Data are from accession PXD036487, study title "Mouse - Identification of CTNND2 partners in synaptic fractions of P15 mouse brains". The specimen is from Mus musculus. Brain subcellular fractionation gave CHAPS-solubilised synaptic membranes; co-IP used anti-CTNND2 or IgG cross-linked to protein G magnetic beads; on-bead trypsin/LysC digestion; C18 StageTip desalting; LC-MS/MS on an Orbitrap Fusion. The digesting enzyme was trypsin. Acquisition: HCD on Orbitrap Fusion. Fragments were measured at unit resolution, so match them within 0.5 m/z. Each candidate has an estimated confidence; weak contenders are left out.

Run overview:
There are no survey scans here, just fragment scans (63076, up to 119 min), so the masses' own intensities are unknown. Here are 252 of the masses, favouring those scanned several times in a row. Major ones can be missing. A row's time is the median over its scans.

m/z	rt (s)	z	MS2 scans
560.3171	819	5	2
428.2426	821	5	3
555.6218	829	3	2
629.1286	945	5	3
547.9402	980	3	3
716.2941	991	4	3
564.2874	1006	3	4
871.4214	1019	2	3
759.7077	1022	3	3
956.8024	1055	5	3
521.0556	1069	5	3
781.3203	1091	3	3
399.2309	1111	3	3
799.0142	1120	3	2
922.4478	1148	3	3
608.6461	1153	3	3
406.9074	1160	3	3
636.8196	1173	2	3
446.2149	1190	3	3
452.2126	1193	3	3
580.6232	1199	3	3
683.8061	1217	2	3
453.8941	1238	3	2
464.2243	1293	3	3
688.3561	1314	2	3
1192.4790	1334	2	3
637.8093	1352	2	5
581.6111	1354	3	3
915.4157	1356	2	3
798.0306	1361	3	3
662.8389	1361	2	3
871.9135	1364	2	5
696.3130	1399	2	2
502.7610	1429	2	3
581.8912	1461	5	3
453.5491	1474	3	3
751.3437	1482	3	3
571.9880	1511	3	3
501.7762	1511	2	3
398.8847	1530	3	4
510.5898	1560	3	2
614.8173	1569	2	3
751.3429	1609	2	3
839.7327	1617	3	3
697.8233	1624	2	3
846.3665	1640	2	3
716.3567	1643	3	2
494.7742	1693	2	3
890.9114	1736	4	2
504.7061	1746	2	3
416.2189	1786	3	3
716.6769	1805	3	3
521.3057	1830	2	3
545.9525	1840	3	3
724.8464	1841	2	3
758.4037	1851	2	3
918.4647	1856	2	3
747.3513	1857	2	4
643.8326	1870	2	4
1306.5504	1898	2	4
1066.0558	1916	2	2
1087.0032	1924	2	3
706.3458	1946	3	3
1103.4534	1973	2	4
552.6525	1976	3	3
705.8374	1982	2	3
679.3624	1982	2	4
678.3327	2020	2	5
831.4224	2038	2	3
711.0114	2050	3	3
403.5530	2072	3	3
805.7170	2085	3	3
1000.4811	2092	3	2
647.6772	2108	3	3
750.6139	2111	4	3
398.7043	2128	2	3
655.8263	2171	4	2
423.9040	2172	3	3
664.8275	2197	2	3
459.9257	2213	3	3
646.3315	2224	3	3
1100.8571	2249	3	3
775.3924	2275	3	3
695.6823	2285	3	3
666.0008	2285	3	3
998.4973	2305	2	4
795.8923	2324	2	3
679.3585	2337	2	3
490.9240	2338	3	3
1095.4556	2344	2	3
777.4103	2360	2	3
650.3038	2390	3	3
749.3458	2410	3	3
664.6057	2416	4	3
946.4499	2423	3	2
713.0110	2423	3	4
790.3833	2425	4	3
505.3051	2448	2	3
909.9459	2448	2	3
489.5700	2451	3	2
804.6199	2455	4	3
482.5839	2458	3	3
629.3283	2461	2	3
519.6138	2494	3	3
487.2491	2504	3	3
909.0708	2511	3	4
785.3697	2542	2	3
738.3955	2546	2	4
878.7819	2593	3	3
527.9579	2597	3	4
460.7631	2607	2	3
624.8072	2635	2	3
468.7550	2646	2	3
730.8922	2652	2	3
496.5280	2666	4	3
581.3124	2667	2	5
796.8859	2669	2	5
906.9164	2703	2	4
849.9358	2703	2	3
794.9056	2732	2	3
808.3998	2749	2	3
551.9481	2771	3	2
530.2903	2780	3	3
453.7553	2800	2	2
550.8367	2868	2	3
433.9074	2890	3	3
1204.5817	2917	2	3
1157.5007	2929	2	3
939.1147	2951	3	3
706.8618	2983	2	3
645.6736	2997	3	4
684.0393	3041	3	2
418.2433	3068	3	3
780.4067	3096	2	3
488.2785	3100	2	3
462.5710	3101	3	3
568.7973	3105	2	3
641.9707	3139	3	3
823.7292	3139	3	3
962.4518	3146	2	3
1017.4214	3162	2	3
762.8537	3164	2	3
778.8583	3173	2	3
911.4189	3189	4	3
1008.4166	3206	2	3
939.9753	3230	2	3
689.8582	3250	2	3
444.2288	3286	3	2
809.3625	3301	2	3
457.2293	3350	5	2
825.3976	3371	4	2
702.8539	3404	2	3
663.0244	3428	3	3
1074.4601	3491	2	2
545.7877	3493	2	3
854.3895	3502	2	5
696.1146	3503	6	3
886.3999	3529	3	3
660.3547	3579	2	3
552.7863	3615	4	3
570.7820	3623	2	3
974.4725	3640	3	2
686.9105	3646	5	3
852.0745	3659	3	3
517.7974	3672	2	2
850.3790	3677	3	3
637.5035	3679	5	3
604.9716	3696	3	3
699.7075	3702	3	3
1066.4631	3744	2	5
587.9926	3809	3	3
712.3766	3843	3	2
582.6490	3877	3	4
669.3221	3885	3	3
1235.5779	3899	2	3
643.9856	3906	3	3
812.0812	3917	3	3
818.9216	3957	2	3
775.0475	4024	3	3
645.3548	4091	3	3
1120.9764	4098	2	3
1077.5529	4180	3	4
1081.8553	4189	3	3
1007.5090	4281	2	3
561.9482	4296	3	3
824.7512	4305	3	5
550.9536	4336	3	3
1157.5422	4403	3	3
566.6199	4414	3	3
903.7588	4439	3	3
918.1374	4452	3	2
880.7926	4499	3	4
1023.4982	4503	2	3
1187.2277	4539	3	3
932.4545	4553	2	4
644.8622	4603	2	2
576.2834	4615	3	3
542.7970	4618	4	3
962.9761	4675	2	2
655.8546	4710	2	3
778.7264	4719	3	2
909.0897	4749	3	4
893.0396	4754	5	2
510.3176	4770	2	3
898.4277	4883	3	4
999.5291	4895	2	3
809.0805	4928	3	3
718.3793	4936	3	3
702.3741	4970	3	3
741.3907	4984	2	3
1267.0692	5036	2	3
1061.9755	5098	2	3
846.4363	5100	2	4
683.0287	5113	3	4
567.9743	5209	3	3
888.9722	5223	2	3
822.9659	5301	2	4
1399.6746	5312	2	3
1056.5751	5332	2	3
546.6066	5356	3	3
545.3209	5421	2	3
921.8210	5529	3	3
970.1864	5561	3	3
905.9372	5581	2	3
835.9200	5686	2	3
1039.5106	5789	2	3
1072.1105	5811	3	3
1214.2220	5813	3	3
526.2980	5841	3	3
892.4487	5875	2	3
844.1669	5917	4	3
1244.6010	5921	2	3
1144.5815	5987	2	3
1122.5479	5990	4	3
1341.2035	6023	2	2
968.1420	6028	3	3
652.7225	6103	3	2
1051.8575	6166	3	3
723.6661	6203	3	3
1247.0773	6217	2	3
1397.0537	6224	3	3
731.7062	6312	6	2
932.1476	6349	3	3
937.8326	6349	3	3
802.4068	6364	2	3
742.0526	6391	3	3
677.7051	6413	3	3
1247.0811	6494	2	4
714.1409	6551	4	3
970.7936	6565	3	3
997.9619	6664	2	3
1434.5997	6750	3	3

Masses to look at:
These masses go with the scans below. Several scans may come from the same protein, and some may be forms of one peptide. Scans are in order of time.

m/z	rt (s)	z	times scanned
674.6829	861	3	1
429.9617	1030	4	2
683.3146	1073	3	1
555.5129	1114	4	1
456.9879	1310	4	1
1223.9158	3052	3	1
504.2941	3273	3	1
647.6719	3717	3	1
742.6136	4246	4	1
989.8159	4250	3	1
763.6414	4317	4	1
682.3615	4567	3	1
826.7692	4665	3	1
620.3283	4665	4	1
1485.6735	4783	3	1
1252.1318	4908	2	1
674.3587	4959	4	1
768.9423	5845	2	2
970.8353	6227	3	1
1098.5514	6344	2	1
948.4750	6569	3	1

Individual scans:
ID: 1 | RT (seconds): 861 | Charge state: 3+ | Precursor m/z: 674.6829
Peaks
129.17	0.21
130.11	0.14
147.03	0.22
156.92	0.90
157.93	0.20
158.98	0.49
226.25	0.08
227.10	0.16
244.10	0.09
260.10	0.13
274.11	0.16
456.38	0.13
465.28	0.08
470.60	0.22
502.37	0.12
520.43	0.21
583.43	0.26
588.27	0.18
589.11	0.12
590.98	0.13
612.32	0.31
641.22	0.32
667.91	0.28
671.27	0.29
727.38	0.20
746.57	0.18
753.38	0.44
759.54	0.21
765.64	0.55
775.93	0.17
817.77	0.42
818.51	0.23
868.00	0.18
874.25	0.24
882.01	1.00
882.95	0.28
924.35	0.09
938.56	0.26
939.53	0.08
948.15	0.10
Match: SRGPVGRTEPGEGPQQEIK
Estimated confidence: 90%
Lower-ranked matches: -
Protein: Striated muscle-specific serine/threonine-protein kinase (Speg, Q62407)
Marked peaks: 129.17 = y1-H2O; 147.03 = y1; 226.25 = b2-H2O; 227.10 = b2-NH3; 244.10 = b2; 260.10 = y2; 470.60 = b9++; 612.32 = b12++; 641.22 = b13++; 753.38 = b15++; 817.77 = b16++; 882.01 = b17++; 938.56 = b18++

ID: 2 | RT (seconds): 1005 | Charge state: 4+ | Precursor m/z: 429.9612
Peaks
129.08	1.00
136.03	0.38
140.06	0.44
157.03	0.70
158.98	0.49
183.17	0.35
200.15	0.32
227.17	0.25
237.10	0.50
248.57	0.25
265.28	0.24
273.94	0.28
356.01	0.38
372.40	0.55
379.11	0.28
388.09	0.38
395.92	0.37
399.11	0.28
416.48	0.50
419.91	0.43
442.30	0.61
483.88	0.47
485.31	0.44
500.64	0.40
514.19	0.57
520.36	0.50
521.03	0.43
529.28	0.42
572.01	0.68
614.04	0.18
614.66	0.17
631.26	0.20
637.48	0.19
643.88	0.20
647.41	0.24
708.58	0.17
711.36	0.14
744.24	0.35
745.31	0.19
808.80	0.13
Match: unknown

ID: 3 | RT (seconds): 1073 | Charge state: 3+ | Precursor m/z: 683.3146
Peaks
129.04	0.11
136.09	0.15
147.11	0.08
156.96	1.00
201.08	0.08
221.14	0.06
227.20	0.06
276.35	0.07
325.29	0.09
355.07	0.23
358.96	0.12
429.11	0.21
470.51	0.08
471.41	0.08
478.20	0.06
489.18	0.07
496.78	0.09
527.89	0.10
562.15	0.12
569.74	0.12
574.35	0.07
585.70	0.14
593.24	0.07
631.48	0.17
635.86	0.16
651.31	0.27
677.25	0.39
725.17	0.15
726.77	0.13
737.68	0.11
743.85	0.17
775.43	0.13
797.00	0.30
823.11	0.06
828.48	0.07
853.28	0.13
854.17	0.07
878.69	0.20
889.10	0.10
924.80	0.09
Match: EAAALGSHGSCSSEVEKETR
Estimated confidence: 90%
Lower-ranked matches: -
Protein: V-type proton ATPase subunit G 1 (Atp6v1g1, Q9CR51)
Marked peaks: 156.96 = y1-H2O; 201.08 = b2; 276.35 = y2; 325.29 = b4-H2O; 489.18 = y8++; 593.24 = y17+++; 677.25 = precursor-H2O+++; 725.17 = y13++; 797.00 = y15++; 853.28 = y16++; 889.10 = y17++; 924.80 = y18++

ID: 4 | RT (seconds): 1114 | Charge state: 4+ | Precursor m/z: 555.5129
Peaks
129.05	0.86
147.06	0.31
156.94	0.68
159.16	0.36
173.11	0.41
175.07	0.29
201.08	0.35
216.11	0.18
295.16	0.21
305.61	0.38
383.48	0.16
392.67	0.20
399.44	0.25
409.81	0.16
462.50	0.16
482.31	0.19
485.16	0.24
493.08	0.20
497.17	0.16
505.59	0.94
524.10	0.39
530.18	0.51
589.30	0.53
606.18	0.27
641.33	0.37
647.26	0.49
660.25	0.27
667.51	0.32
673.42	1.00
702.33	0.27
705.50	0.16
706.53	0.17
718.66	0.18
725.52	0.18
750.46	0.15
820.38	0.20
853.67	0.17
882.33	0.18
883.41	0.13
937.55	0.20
Match: LSPSQDHDSSDSSSKAPPTFK as its M+1 isotope
Estimated confidence: 90%
Lower-ranked matches: -
Protein: Striated muscle-specific serine/threonine-protein kinase (Speg, Q62407)
Marked peaks: 129.05 = y1-H2O; 147.06 = y1; 173.11 = a2; 201.08 = b2; 295.16 = y5++; 485.16 = a5 or y14+++; 589.30 = y5; 641.33 = y18+++; 660.25 = y6; 673.42 = y19+++; 702.33 = y20+++; 853.67 = y16++

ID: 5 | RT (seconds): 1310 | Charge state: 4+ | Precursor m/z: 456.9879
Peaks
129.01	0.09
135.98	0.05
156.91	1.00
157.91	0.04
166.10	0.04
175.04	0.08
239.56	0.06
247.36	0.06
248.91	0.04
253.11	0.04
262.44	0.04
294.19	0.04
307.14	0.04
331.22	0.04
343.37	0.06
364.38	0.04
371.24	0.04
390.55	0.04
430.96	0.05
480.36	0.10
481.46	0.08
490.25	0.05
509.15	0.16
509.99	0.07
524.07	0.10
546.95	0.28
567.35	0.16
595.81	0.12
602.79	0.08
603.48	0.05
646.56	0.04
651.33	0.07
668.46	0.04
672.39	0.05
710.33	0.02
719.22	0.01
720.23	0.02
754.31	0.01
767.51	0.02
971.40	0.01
Match: RHETPASSVTEALDRR
Estimated confidence: 99%
Lower-ranked matches: -
Protein: A-kinase anchor protein 10, mitochondrial (Akap10, O88845)
Marked peaks: 129.01 = a1; 156.91 = y1-H2O; 166.10 = y2++; 175.04 = y1; 294.19 = b2; 331.22 = y2; 430.96 = y7++; 480.36 = y8++; 524.07 = y9++ or b4; 567.35 = y10++; 602.79 = y11++; 651.33 = y12++

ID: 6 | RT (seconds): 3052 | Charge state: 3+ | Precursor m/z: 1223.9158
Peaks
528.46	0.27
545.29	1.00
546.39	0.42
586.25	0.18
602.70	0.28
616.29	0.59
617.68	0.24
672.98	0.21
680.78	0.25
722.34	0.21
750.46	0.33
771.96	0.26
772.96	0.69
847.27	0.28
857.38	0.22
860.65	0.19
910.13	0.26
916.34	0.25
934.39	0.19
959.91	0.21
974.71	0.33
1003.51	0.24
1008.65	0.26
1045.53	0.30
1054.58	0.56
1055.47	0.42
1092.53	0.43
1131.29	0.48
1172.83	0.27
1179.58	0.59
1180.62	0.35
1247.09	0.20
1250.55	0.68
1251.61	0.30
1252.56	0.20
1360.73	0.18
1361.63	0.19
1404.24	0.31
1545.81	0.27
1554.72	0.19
Match: LGVPHNQLGSQTGATTPSAESLGSEASGTSGSSAPGESR
Estimated confidence: 90%
Lower-ranked matches: -
Protein: Striated muscle-specific serine/threonine-protein kinase (Speg, Q62407)
Marked peaks: 545.29 = y5; 546.39 = y5 M+1; 616.29 = y6; 680.78 = b14++; 847.27 = y9; 916.34 = b9 or y10-H2O; 934.39 = y10; 1003.51 = b10; 1008.65 = b21-H2O++; 1054.58 = y23++; 1092.53 = y12; 1179.58 = y13; 1180.62 = y13 M+1; 1250.55 = y14; 1251.61 = y14 M+1; 1360.73 = b14; 1361.63 = y15-H2O; 1545.81 = b16-NH3; 1554.72 = b34-NH3++ or b34-H2O++

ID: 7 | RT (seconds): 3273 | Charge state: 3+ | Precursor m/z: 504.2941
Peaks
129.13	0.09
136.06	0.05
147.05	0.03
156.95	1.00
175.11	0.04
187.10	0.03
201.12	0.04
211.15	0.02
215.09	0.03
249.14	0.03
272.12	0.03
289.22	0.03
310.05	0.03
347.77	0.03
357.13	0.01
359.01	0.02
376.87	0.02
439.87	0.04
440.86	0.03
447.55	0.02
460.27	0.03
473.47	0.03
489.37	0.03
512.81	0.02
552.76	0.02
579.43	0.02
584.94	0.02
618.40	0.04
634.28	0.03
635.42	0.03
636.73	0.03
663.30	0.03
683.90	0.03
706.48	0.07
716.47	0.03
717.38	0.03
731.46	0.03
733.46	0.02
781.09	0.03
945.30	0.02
Match: VSGLRGPLLESLGGR
Estimated confidence: 99%
Lower-ranked matches: -
Protein: Striated muscle-specific serine/threonine-protein kinase (Speg, Q62407)
Marked peaks: 129.13 = y4-NH3+++ or y4-H2O+++; 175.11 = y1; 187.10 = b2; 289.22 = y3; 447.55 = b9++; 489.37 = y5; 618.40 = y6; 706.48 = y14++; 731.46 = y7

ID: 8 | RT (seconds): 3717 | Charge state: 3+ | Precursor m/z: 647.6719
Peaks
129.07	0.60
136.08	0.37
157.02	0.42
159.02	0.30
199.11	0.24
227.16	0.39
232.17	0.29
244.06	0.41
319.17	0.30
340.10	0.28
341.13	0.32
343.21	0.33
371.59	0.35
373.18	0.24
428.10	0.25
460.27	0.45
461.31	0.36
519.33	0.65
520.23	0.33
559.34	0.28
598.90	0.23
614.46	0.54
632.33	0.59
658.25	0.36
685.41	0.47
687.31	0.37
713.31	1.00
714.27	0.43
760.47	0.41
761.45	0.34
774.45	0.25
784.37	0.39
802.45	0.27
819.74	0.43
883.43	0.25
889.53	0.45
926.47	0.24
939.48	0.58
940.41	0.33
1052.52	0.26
Match: EARENIPELEQLSIGSR
Estimated confidence: 99%
Lower-ranked matches: -
Protein: Protein prune homolog 2 (Prune2, Q52KR3)
Marked peaks: 319.17 = y3; 340.10 = b3-NH3; 519.33 = y5; 598.90 = y16-H2O+++; 632.33 = y6; 713.31 = b6; 714.27 = b6 M+1; 760.47 = y7; 889.53 = y8; 939.48 = b8; 940.41 = b8 M+1; 1052.52 = b9

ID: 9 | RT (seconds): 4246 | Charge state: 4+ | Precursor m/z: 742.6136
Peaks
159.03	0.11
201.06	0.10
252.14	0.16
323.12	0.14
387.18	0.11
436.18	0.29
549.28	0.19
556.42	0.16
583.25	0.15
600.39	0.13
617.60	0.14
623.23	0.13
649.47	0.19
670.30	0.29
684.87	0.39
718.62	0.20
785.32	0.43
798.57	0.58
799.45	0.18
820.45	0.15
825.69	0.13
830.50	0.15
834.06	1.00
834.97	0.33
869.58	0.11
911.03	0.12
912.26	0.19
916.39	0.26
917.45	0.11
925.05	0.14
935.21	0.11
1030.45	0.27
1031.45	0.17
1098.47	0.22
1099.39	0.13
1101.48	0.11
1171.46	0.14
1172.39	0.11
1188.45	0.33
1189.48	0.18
Match: NHALLEAAGPSHVAINAISANMDSFSSSR
Estimated confidence: 99%
Lower-ranked matches: -
Protein: A-kinase anchor protein 10, mitochondrial (Akap10, O88845)
Marked peaks: 252.14 = b2; 323.12 = b3; 436.18 = y4 or b4; 549.28 = b5; 556.42 = b17+++; 583.25 = y5; 623.23 = b19+++; 649.47 = b13++; 670.30 = y6; 684.87 = b14++; 785.32 = y7; 798.57 = b16++; 820.45 = b8; 834.06 = b17++; 916.39 = y8; 917.45 = y8 M+1; 925.05 = b19-H2O++; 1030.45 = y9; 1031.45 = y9 M+1; 1101.48 = y10; 1171.46 = y11-NH3; 1172.39 = y11-NH3 M+1; 1188.45 = y11; 1189.48 = y11 M+1

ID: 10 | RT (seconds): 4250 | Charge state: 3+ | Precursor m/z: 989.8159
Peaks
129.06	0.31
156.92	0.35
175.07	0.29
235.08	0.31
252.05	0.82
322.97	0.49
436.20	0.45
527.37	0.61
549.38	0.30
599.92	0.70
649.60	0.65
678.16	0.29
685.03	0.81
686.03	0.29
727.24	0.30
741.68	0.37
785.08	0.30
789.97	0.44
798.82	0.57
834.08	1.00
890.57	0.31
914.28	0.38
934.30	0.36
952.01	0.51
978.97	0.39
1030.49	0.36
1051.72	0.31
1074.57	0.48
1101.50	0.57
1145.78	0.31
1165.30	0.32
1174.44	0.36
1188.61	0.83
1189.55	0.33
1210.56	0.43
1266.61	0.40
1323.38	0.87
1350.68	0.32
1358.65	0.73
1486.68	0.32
Same neutral mass as scan 9, at another charge and at about the same time. The peaks in common include that scan's b5, b13++, b14++, b16++, b17++, y9, y10 and y11.
Match: NHALLEAAGPSHVAINAISANMDSFSSSR
Estimated confidence: 99%
Lower-ranked matches: -
Protein: A-kinase anchor protein 10, mitochondrial (Akap10, O88845)
Marked peaks: 175.07 = y1; 235.08 = b2-NH3; 252.05 = b2; 436.20 = y4 or b4; 549.38 = b5; 599.92 = b12++; 649.60 = b13++; 678.16 = b6 or y13-H2O++; 685.03 = b14++; 741.68 = b15++; 798.82 = b16++; 834.08 = b17++; 890.57 = b18++; 934.30 = b19++; 952.01 = y28+++; 1030.49 = y9; 1074.57 = y21++; 1101.50 = y10; 1145.78 = y23++; 1188.61 = y11; 1189.55 = y11 M+1; 1210.56 = y24++; 1266.61 = y25++ or b25++; 1323.38 = y26++; 1358.65 = y27++; 1486.68 = y14

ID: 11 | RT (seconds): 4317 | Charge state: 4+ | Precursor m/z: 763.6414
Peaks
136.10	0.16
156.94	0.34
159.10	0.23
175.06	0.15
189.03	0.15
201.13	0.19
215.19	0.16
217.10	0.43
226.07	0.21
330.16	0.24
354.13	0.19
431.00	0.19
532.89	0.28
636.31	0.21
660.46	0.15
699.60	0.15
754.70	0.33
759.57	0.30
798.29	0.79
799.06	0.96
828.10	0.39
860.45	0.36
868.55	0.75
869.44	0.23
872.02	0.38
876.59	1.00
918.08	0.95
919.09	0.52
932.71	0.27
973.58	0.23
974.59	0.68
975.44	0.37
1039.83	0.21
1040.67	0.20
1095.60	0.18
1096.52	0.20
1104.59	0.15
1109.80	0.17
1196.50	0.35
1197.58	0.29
Match: RVGYLAASQCFHEGTDVIMLTTNQIRK
Estimated confidence: 90%
Lower-ranked matches: -
Protein: AP-3 complex subunit delta-1 (Ap3d1, O54774)
Marked peaks: 136.10 = immonium Y; 156.94 = b3++; 431.00 = y7++; 660.46 = b6; 798.29 = y21+++; 799.06 = b22+++; 860.45 = y7; 868.55 = b16++; 918.08 = b17++; 973.58 = y8; 974.59 = b18++; 1039.83 = b19++; 1096.52 = b20++; 1104.59 = y9; 1196.50 = b11 or y21++

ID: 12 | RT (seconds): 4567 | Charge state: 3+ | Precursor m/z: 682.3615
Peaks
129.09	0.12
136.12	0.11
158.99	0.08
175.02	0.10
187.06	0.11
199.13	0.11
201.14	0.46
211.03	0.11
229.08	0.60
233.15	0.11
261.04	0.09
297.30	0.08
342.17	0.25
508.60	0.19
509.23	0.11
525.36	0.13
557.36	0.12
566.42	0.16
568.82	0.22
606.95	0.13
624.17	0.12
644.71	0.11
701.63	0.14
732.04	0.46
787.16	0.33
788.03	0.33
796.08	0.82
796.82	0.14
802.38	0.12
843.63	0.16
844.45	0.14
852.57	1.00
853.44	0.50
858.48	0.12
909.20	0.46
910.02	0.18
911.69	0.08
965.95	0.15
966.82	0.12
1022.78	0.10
Match: DLILQCLDDKDESIRLR
Estimated confidence: 99%
Lower-ranked matches: -
Protein: AP-3 complex subunit delta-1 (Ap3d1, O54774)
Marked peaks: 175.02 = y1; 201.14 = a2; 211.03 = b2-H2O; 229.08 = b2; 342.17 = b3; 508.60 = y8++; 557.36 = y4; 566.42 = y9++ or b5-NH3; 568.82 = y14+++; 624.17 = y10++; 701.63 = b12++; 732.04 = y12++; 796.08 = y13++; 843.63 = y14-H2O++; 852.57 = y14++; 909.20 = y15++; 965.95 = y16++

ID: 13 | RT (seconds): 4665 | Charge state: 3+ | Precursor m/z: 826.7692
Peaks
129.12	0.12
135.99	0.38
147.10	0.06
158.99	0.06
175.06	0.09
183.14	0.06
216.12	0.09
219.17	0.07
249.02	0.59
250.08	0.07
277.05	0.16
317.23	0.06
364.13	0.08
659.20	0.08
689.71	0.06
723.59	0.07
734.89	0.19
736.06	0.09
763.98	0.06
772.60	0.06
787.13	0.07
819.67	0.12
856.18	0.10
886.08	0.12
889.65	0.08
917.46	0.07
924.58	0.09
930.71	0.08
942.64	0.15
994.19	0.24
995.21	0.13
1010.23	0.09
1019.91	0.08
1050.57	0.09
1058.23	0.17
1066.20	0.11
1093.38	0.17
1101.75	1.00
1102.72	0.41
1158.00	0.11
Match: YISQCIDEIKQELKQDNIAVK
Estimated confidence: 99%
Lower-ranked matches: -
Protein: AP-3 complex subunit delta-1 (Ap3d1, O54774)
Marked peaks: 129.12 = y1-H2O; 135.99 = immonium Y; 147.10 = y1; 158.99 = y3++; 249.02 = a2; 277.05 = b2; 317.23 = y3; 364.13 = b3; 659.20 = y6; 734.89 = y19+++; 763.98 = y13++; 787.13 = y7; 819.67 = y14-H2O++; 886.08 = y15++; 942.64 = y16++; 994.19 = y17++; 1058.23 = y18++; 1101.75 = y19++

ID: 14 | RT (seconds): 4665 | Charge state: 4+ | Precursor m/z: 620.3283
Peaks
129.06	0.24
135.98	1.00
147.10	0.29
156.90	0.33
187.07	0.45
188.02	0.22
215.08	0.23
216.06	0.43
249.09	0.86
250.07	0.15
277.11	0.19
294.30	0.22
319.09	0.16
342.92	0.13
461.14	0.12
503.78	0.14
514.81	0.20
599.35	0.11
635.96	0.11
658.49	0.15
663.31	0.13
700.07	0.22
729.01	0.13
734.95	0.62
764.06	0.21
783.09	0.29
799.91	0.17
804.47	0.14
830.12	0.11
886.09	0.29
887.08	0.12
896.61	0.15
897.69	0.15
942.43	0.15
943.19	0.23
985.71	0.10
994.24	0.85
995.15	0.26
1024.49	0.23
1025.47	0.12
Same neutral mass as scan 13, in a different charge state and at about the same time. Shared peaks include that scan's b2, y1, y13++, y15++, y16++, y17++ and y19+++.
Match: YISQCIDEIKQELKQDNIAVK
Estimated confidence: 90%
Lower-ranked matches: -
Protein: AP-3 complex subunit delta-1 (Ap3d1, O54774)
Marked peaks: 129.06 = y1-H2O; 135.98 = immonium Y; 147.10 = y1; 216.06 = y4++; 249.09 = a2; 277.11 = b2; 514.81 = y9++; 663.31 = y17+++; 734.95 = y19+++; 764.06 = y13++; 886.09 = y15++; 942.43 = y16++; 994.24 = y17++

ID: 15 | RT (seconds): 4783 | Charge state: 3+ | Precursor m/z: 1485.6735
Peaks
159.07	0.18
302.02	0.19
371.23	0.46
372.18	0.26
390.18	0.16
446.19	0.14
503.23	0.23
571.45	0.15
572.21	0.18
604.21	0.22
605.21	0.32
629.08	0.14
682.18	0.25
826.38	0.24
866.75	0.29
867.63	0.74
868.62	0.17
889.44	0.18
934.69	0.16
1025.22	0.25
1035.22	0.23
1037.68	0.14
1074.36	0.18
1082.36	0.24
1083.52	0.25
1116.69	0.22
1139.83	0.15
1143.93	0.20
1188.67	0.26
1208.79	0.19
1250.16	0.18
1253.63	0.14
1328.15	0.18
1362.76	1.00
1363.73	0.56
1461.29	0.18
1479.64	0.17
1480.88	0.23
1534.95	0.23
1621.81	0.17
Match: QLEPWGTEHQEANQVDWDLSASAEPTGDPGPSEYQTLNEK as its M+1 isotope
Estimated confidence: 85%
Lower-ranked matches: none of these (15%)
Protein: Protein prune homolog 2 (Prune2, Q52KR3)
Marked peaks: 159.07 = immonium W; 371.23 = b3; 390.18 = y3; 503.23 = y4; 604.21 = y5 or b10++; 605.21 = y10++; 682.18 = y12++; 1025.22 = b17++; 1188.67 = b10-H2O; 1208.79 = y10; 1362.76 = y12; 1363.73 = y12 M+1; 1479.64 = precursor-H2O+++; 1534.95 = y14

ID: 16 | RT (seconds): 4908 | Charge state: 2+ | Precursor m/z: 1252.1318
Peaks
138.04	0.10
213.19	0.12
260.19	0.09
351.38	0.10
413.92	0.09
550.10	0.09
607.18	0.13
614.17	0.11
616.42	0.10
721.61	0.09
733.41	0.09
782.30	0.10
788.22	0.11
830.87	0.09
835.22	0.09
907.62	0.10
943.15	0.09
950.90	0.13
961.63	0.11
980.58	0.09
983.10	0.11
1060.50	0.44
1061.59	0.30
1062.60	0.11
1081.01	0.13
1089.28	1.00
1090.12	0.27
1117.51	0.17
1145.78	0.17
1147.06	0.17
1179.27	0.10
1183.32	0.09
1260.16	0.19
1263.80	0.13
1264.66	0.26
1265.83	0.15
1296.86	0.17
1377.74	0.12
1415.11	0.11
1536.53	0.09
Match: VINPGEQSDGELGFPETSSSLVLK
Estimated confidence: 90%
Lower-ranked matches: -
Protein: Protein prune homolog 2 (Prune2, Q52KR3)
Marked peaks: 213.19 = b2; 260.19 = y2; 733.41 = y7; 782.30 = y15++; 830.87 = y16-H2O++; 1060.50 = y10; 1061.59 = y10 M+1; 1089.28 = y21++; 1264.66 = y12; 1265.83 = y12 M+1; 1377.74 = y13

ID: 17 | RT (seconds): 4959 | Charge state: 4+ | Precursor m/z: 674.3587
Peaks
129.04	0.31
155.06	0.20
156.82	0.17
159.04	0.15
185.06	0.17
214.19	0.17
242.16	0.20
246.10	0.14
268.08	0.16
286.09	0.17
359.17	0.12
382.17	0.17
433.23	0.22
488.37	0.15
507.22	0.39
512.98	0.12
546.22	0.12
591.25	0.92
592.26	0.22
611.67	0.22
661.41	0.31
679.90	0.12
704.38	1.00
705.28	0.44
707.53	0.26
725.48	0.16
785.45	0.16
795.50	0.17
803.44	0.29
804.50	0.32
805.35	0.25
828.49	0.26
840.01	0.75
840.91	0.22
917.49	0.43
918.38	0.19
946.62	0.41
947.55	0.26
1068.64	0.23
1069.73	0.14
Match: LKEKLEDPDPGVQSAAVNVICELAR
Estimated confidence: 99%
Lower-ranked matches: -
Protein: AP-3 complex subunit delta-1 (Ap3d1, O54774)
Marked peaks: 214.19 = a2; 242.16 = b2; 246.10 = y2; 359.17 = y3; 488.37 = y4; 512.98 = b14+++; 591.25 = y5; 592.26 = y5 M+1; 661.41 = b12++; 704.38 = y6; 705.28 = y6 M+1; 725.48 = b13++; 785.45 = y7-H2O; 795.50 = b15-H2O++; 803.44 = y7; 804.50 = b15++; 828.49 = a7; 840.01 = b16++; 917.49 = y8; 918.38 = y8 M+1; 946.62 = b18++; 1068.64 = b9; 1069.73 = b9 M+1

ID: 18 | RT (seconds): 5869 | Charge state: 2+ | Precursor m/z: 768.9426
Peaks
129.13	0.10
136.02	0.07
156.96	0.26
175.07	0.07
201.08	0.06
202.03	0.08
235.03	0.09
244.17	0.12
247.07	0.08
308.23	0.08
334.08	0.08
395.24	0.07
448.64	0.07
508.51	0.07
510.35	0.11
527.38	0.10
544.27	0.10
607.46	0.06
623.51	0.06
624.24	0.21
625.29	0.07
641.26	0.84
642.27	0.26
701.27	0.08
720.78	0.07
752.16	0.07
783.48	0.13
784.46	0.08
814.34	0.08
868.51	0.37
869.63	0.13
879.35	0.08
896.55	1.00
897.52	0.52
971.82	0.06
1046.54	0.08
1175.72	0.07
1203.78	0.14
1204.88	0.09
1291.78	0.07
Match: MNGINRPLIKPQR
Estimated confidence: 90%
Lower-ranked matches: -
Protein: Transcription factor GATA-4 (Gata4, Q08369)
Marked peaks: 156.96 = y1-H2O; 175.07 = y1; 510.35 = y4-H2O; 623.51 = y5-H2O; 641.26 = y5; 642.27 = y5 M+1; 783.48 = b7; 784.46 = b7 M+1; 868.51 = a8; 879.35 = b8-NH3; 896.55 = b8; 897.52 = b8 M+1; 1291.78 = y11

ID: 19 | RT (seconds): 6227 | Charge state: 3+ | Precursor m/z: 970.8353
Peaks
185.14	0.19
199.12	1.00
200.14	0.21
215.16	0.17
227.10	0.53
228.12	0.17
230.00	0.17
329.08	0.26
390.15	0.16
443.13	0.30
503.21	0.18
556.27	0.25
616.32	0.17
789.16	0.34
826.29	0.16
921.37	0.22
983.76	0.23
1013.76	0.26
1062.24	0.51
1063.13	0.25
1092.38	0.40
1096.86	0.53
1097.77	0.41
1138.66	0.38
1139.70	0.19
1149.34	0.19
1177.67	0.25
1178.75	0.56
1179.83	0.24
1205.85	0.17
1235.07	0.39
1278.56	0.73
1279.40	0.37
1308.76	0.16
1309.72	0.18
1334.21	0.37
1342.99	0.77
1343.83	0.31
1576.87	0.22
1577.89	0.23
Match: LLESGDLSMNSIKVDGISMSFQNLLAK
Estimated confidence: 90%
Lower-ranked matches: -
Protein: AP-3 complex subunit delta-1 (Ap3d1, O54774)
Marked peaks: 199.12 = a2; 227.10 = b2; 443.13 = b4; 826.29 = y15++; 921.37 = b18-H2O++; 1092.38 = y20++; 1138.66 = y10; 1139.70 = y10 M+1; 1205.85 = y22++; 1235.07 = y23++; 1278.56 = y24++; 1308.76 = y12; 1342.99 = y25++

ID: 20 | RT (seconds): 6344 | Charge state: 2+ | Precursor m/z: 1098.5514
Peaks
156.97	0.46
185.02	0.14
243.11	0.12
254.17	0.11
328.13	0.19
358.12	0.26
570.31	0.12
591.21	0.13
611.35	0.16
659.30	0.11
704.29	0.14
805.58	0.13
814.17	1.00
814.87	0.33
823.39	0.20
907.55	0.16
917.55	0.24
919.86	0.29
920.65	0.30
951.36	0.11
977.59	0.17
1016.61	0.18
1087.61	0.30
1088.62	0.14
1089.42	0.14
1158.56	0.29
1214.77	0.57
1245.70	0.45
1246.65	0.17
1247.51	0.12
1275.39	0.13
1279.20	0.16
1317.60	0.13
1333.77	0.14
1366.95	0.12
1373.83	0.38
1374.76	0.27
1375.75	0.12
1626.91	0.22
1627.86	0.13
Compared with scan 17, the neutral mass is about 498.32 Da lighter. Shared peaks include scan 17's y5, y6 and y8. Moved by the same mass: that scan's b9 to 570.31 (b5 here).
Match: LEDPDPGVQSAAVNVICELAR
Estimated confidence: 99%
Lower-ranked matches: -
Protein: AP-3 complex subunit delta-1 (Ap3d1, O54774)
Marked peaks: 243.11 = b2; 358.12 = b3; 570.31 = b5; 591.21 = y5; 704.29 = y6; 814.17 = y16++; 823.39 = b8; 917.55 = y8; 919.86 = y18++; 951.36 = b9; 977.59 = y19++; 1016.61 = y9; 1087.61 = y10; 1088.62 = y10 M+1; 1089.42 = precursor-H2O++; 1158.56 = y11; 1245.70 = y12; 1246.65 = y12 M+1; 1373.83 = y13; 1374.76 = y13 M+1; 1626.91 = y16; 1627.86 = y16 M+1

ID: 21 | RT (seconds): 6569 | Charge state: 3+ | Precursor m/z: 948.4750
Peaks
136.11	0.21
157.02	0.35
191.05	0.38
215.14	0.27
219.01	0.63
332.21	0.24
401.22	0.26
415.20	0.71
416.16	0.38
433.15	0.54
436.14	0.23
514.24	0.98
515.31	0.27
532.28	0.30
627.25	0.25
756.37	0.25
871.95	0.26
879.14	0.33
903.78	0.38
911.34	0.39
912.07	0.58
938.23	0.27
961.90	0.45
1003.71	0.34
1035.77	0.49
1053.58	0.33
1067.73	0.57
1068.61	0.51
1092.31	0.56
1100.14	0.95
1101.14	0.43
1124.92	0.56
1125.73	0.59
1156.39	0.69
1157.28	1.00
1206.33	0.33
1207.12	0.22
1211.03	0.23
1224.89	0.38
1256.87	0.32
Match: unidentified

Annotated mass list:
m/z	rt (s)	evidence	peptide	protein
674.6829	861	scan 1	SRGPVGRTEPGEGPQQEIK	Speg
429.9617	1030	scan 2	unknown	-
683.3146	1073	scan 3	EAAALGSHGSCSSEVEKETR	Atp6v1g1
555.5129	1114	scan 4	LSPSQDHDSSDSSSKAPPTFK as its M+1 isotope	Speg
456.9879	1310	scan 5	RHETPASSVTEALDRR	Akap10
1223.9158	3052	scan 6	LGVPHNQLGSQTGATTPSAESLGSEASGTSGSSAPGESR	Speg
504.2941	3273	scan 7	VSGLRGPLLESLGGR	Speg
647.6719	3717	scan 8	EARENIPELEQLSIGSR	Prune2
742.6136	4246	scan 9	NHALLEAAGPSHVAINAISANMDSFSSSR	Akap10
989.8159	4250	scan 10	NHALLEAAGPSHVAINAISANMDSFSSSR	Akap10
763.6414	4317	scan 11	RVGYLAASQCFHEGTDVIMLTTNQIRK	Ap3d1
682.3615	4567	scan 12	DLILQCLDDKDESIRLR	Ap3d1
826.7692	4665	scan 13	YISQCIDEIKQELKQDNIAVK	Ap3d1
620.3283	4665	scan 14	YISQCIDEIKQELKQDNIAVK	Ap3d1
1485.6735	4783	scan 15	QLEPWGTEHQEANQVDWDLSASAEPTGDPGPSEYQTLNEK as its M+1 isotope	Prune2
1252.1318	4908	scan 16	VINPGEQSDGELGFPETSSSLVLK	Prune2
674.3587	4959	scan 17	LKEKLEDPDPGVQSAAVNVICELAR	Ap3d1
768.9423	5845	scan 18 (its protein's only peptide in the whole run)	MNGINRPLIKPQR	Gata4 (rests on one peptide)
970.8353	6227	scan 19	LLESGDLSMNSIKVDGISMSFQNLLAK	Ap3d1
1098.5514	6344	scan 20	LEDPDPGVQSAAVNVICELAR	Ap3d1
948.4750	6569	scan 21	unknown	-

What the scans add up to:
- Scans 1, 4, 6 and 7: 4 peptides of Striated muscle-specific serine/threonine-protein kinase (Speg, Q62407). These scans cover residues 578-596, 857-877, 2089-2103 and 2507-2545 of its 3262 residues.
- Scans 5, 9 and 10: 2 peptides of A-kinase anchor protein 10, mitochondrial (Akap10, O88845). These scans cover residues 59-87 and 191-206 of its 662 residues.
- Scans 8, 15 and 16: 3 peptides of Protein prune homolog 2 (Prune2, Q52KR3). These scans cover residues 127-150, 1167-1206 and 2548-2564 of its 3084 residues.
- Scans 11, 12, 13, 14, 17, 19 and 20: 6 peptides of AP-3 complex subunit delta-1 (Ap3d1, O54774). These scans cover residues 35-55, 92-118, 188-212, 343-359 and 1107-1133 of its 1199 residues.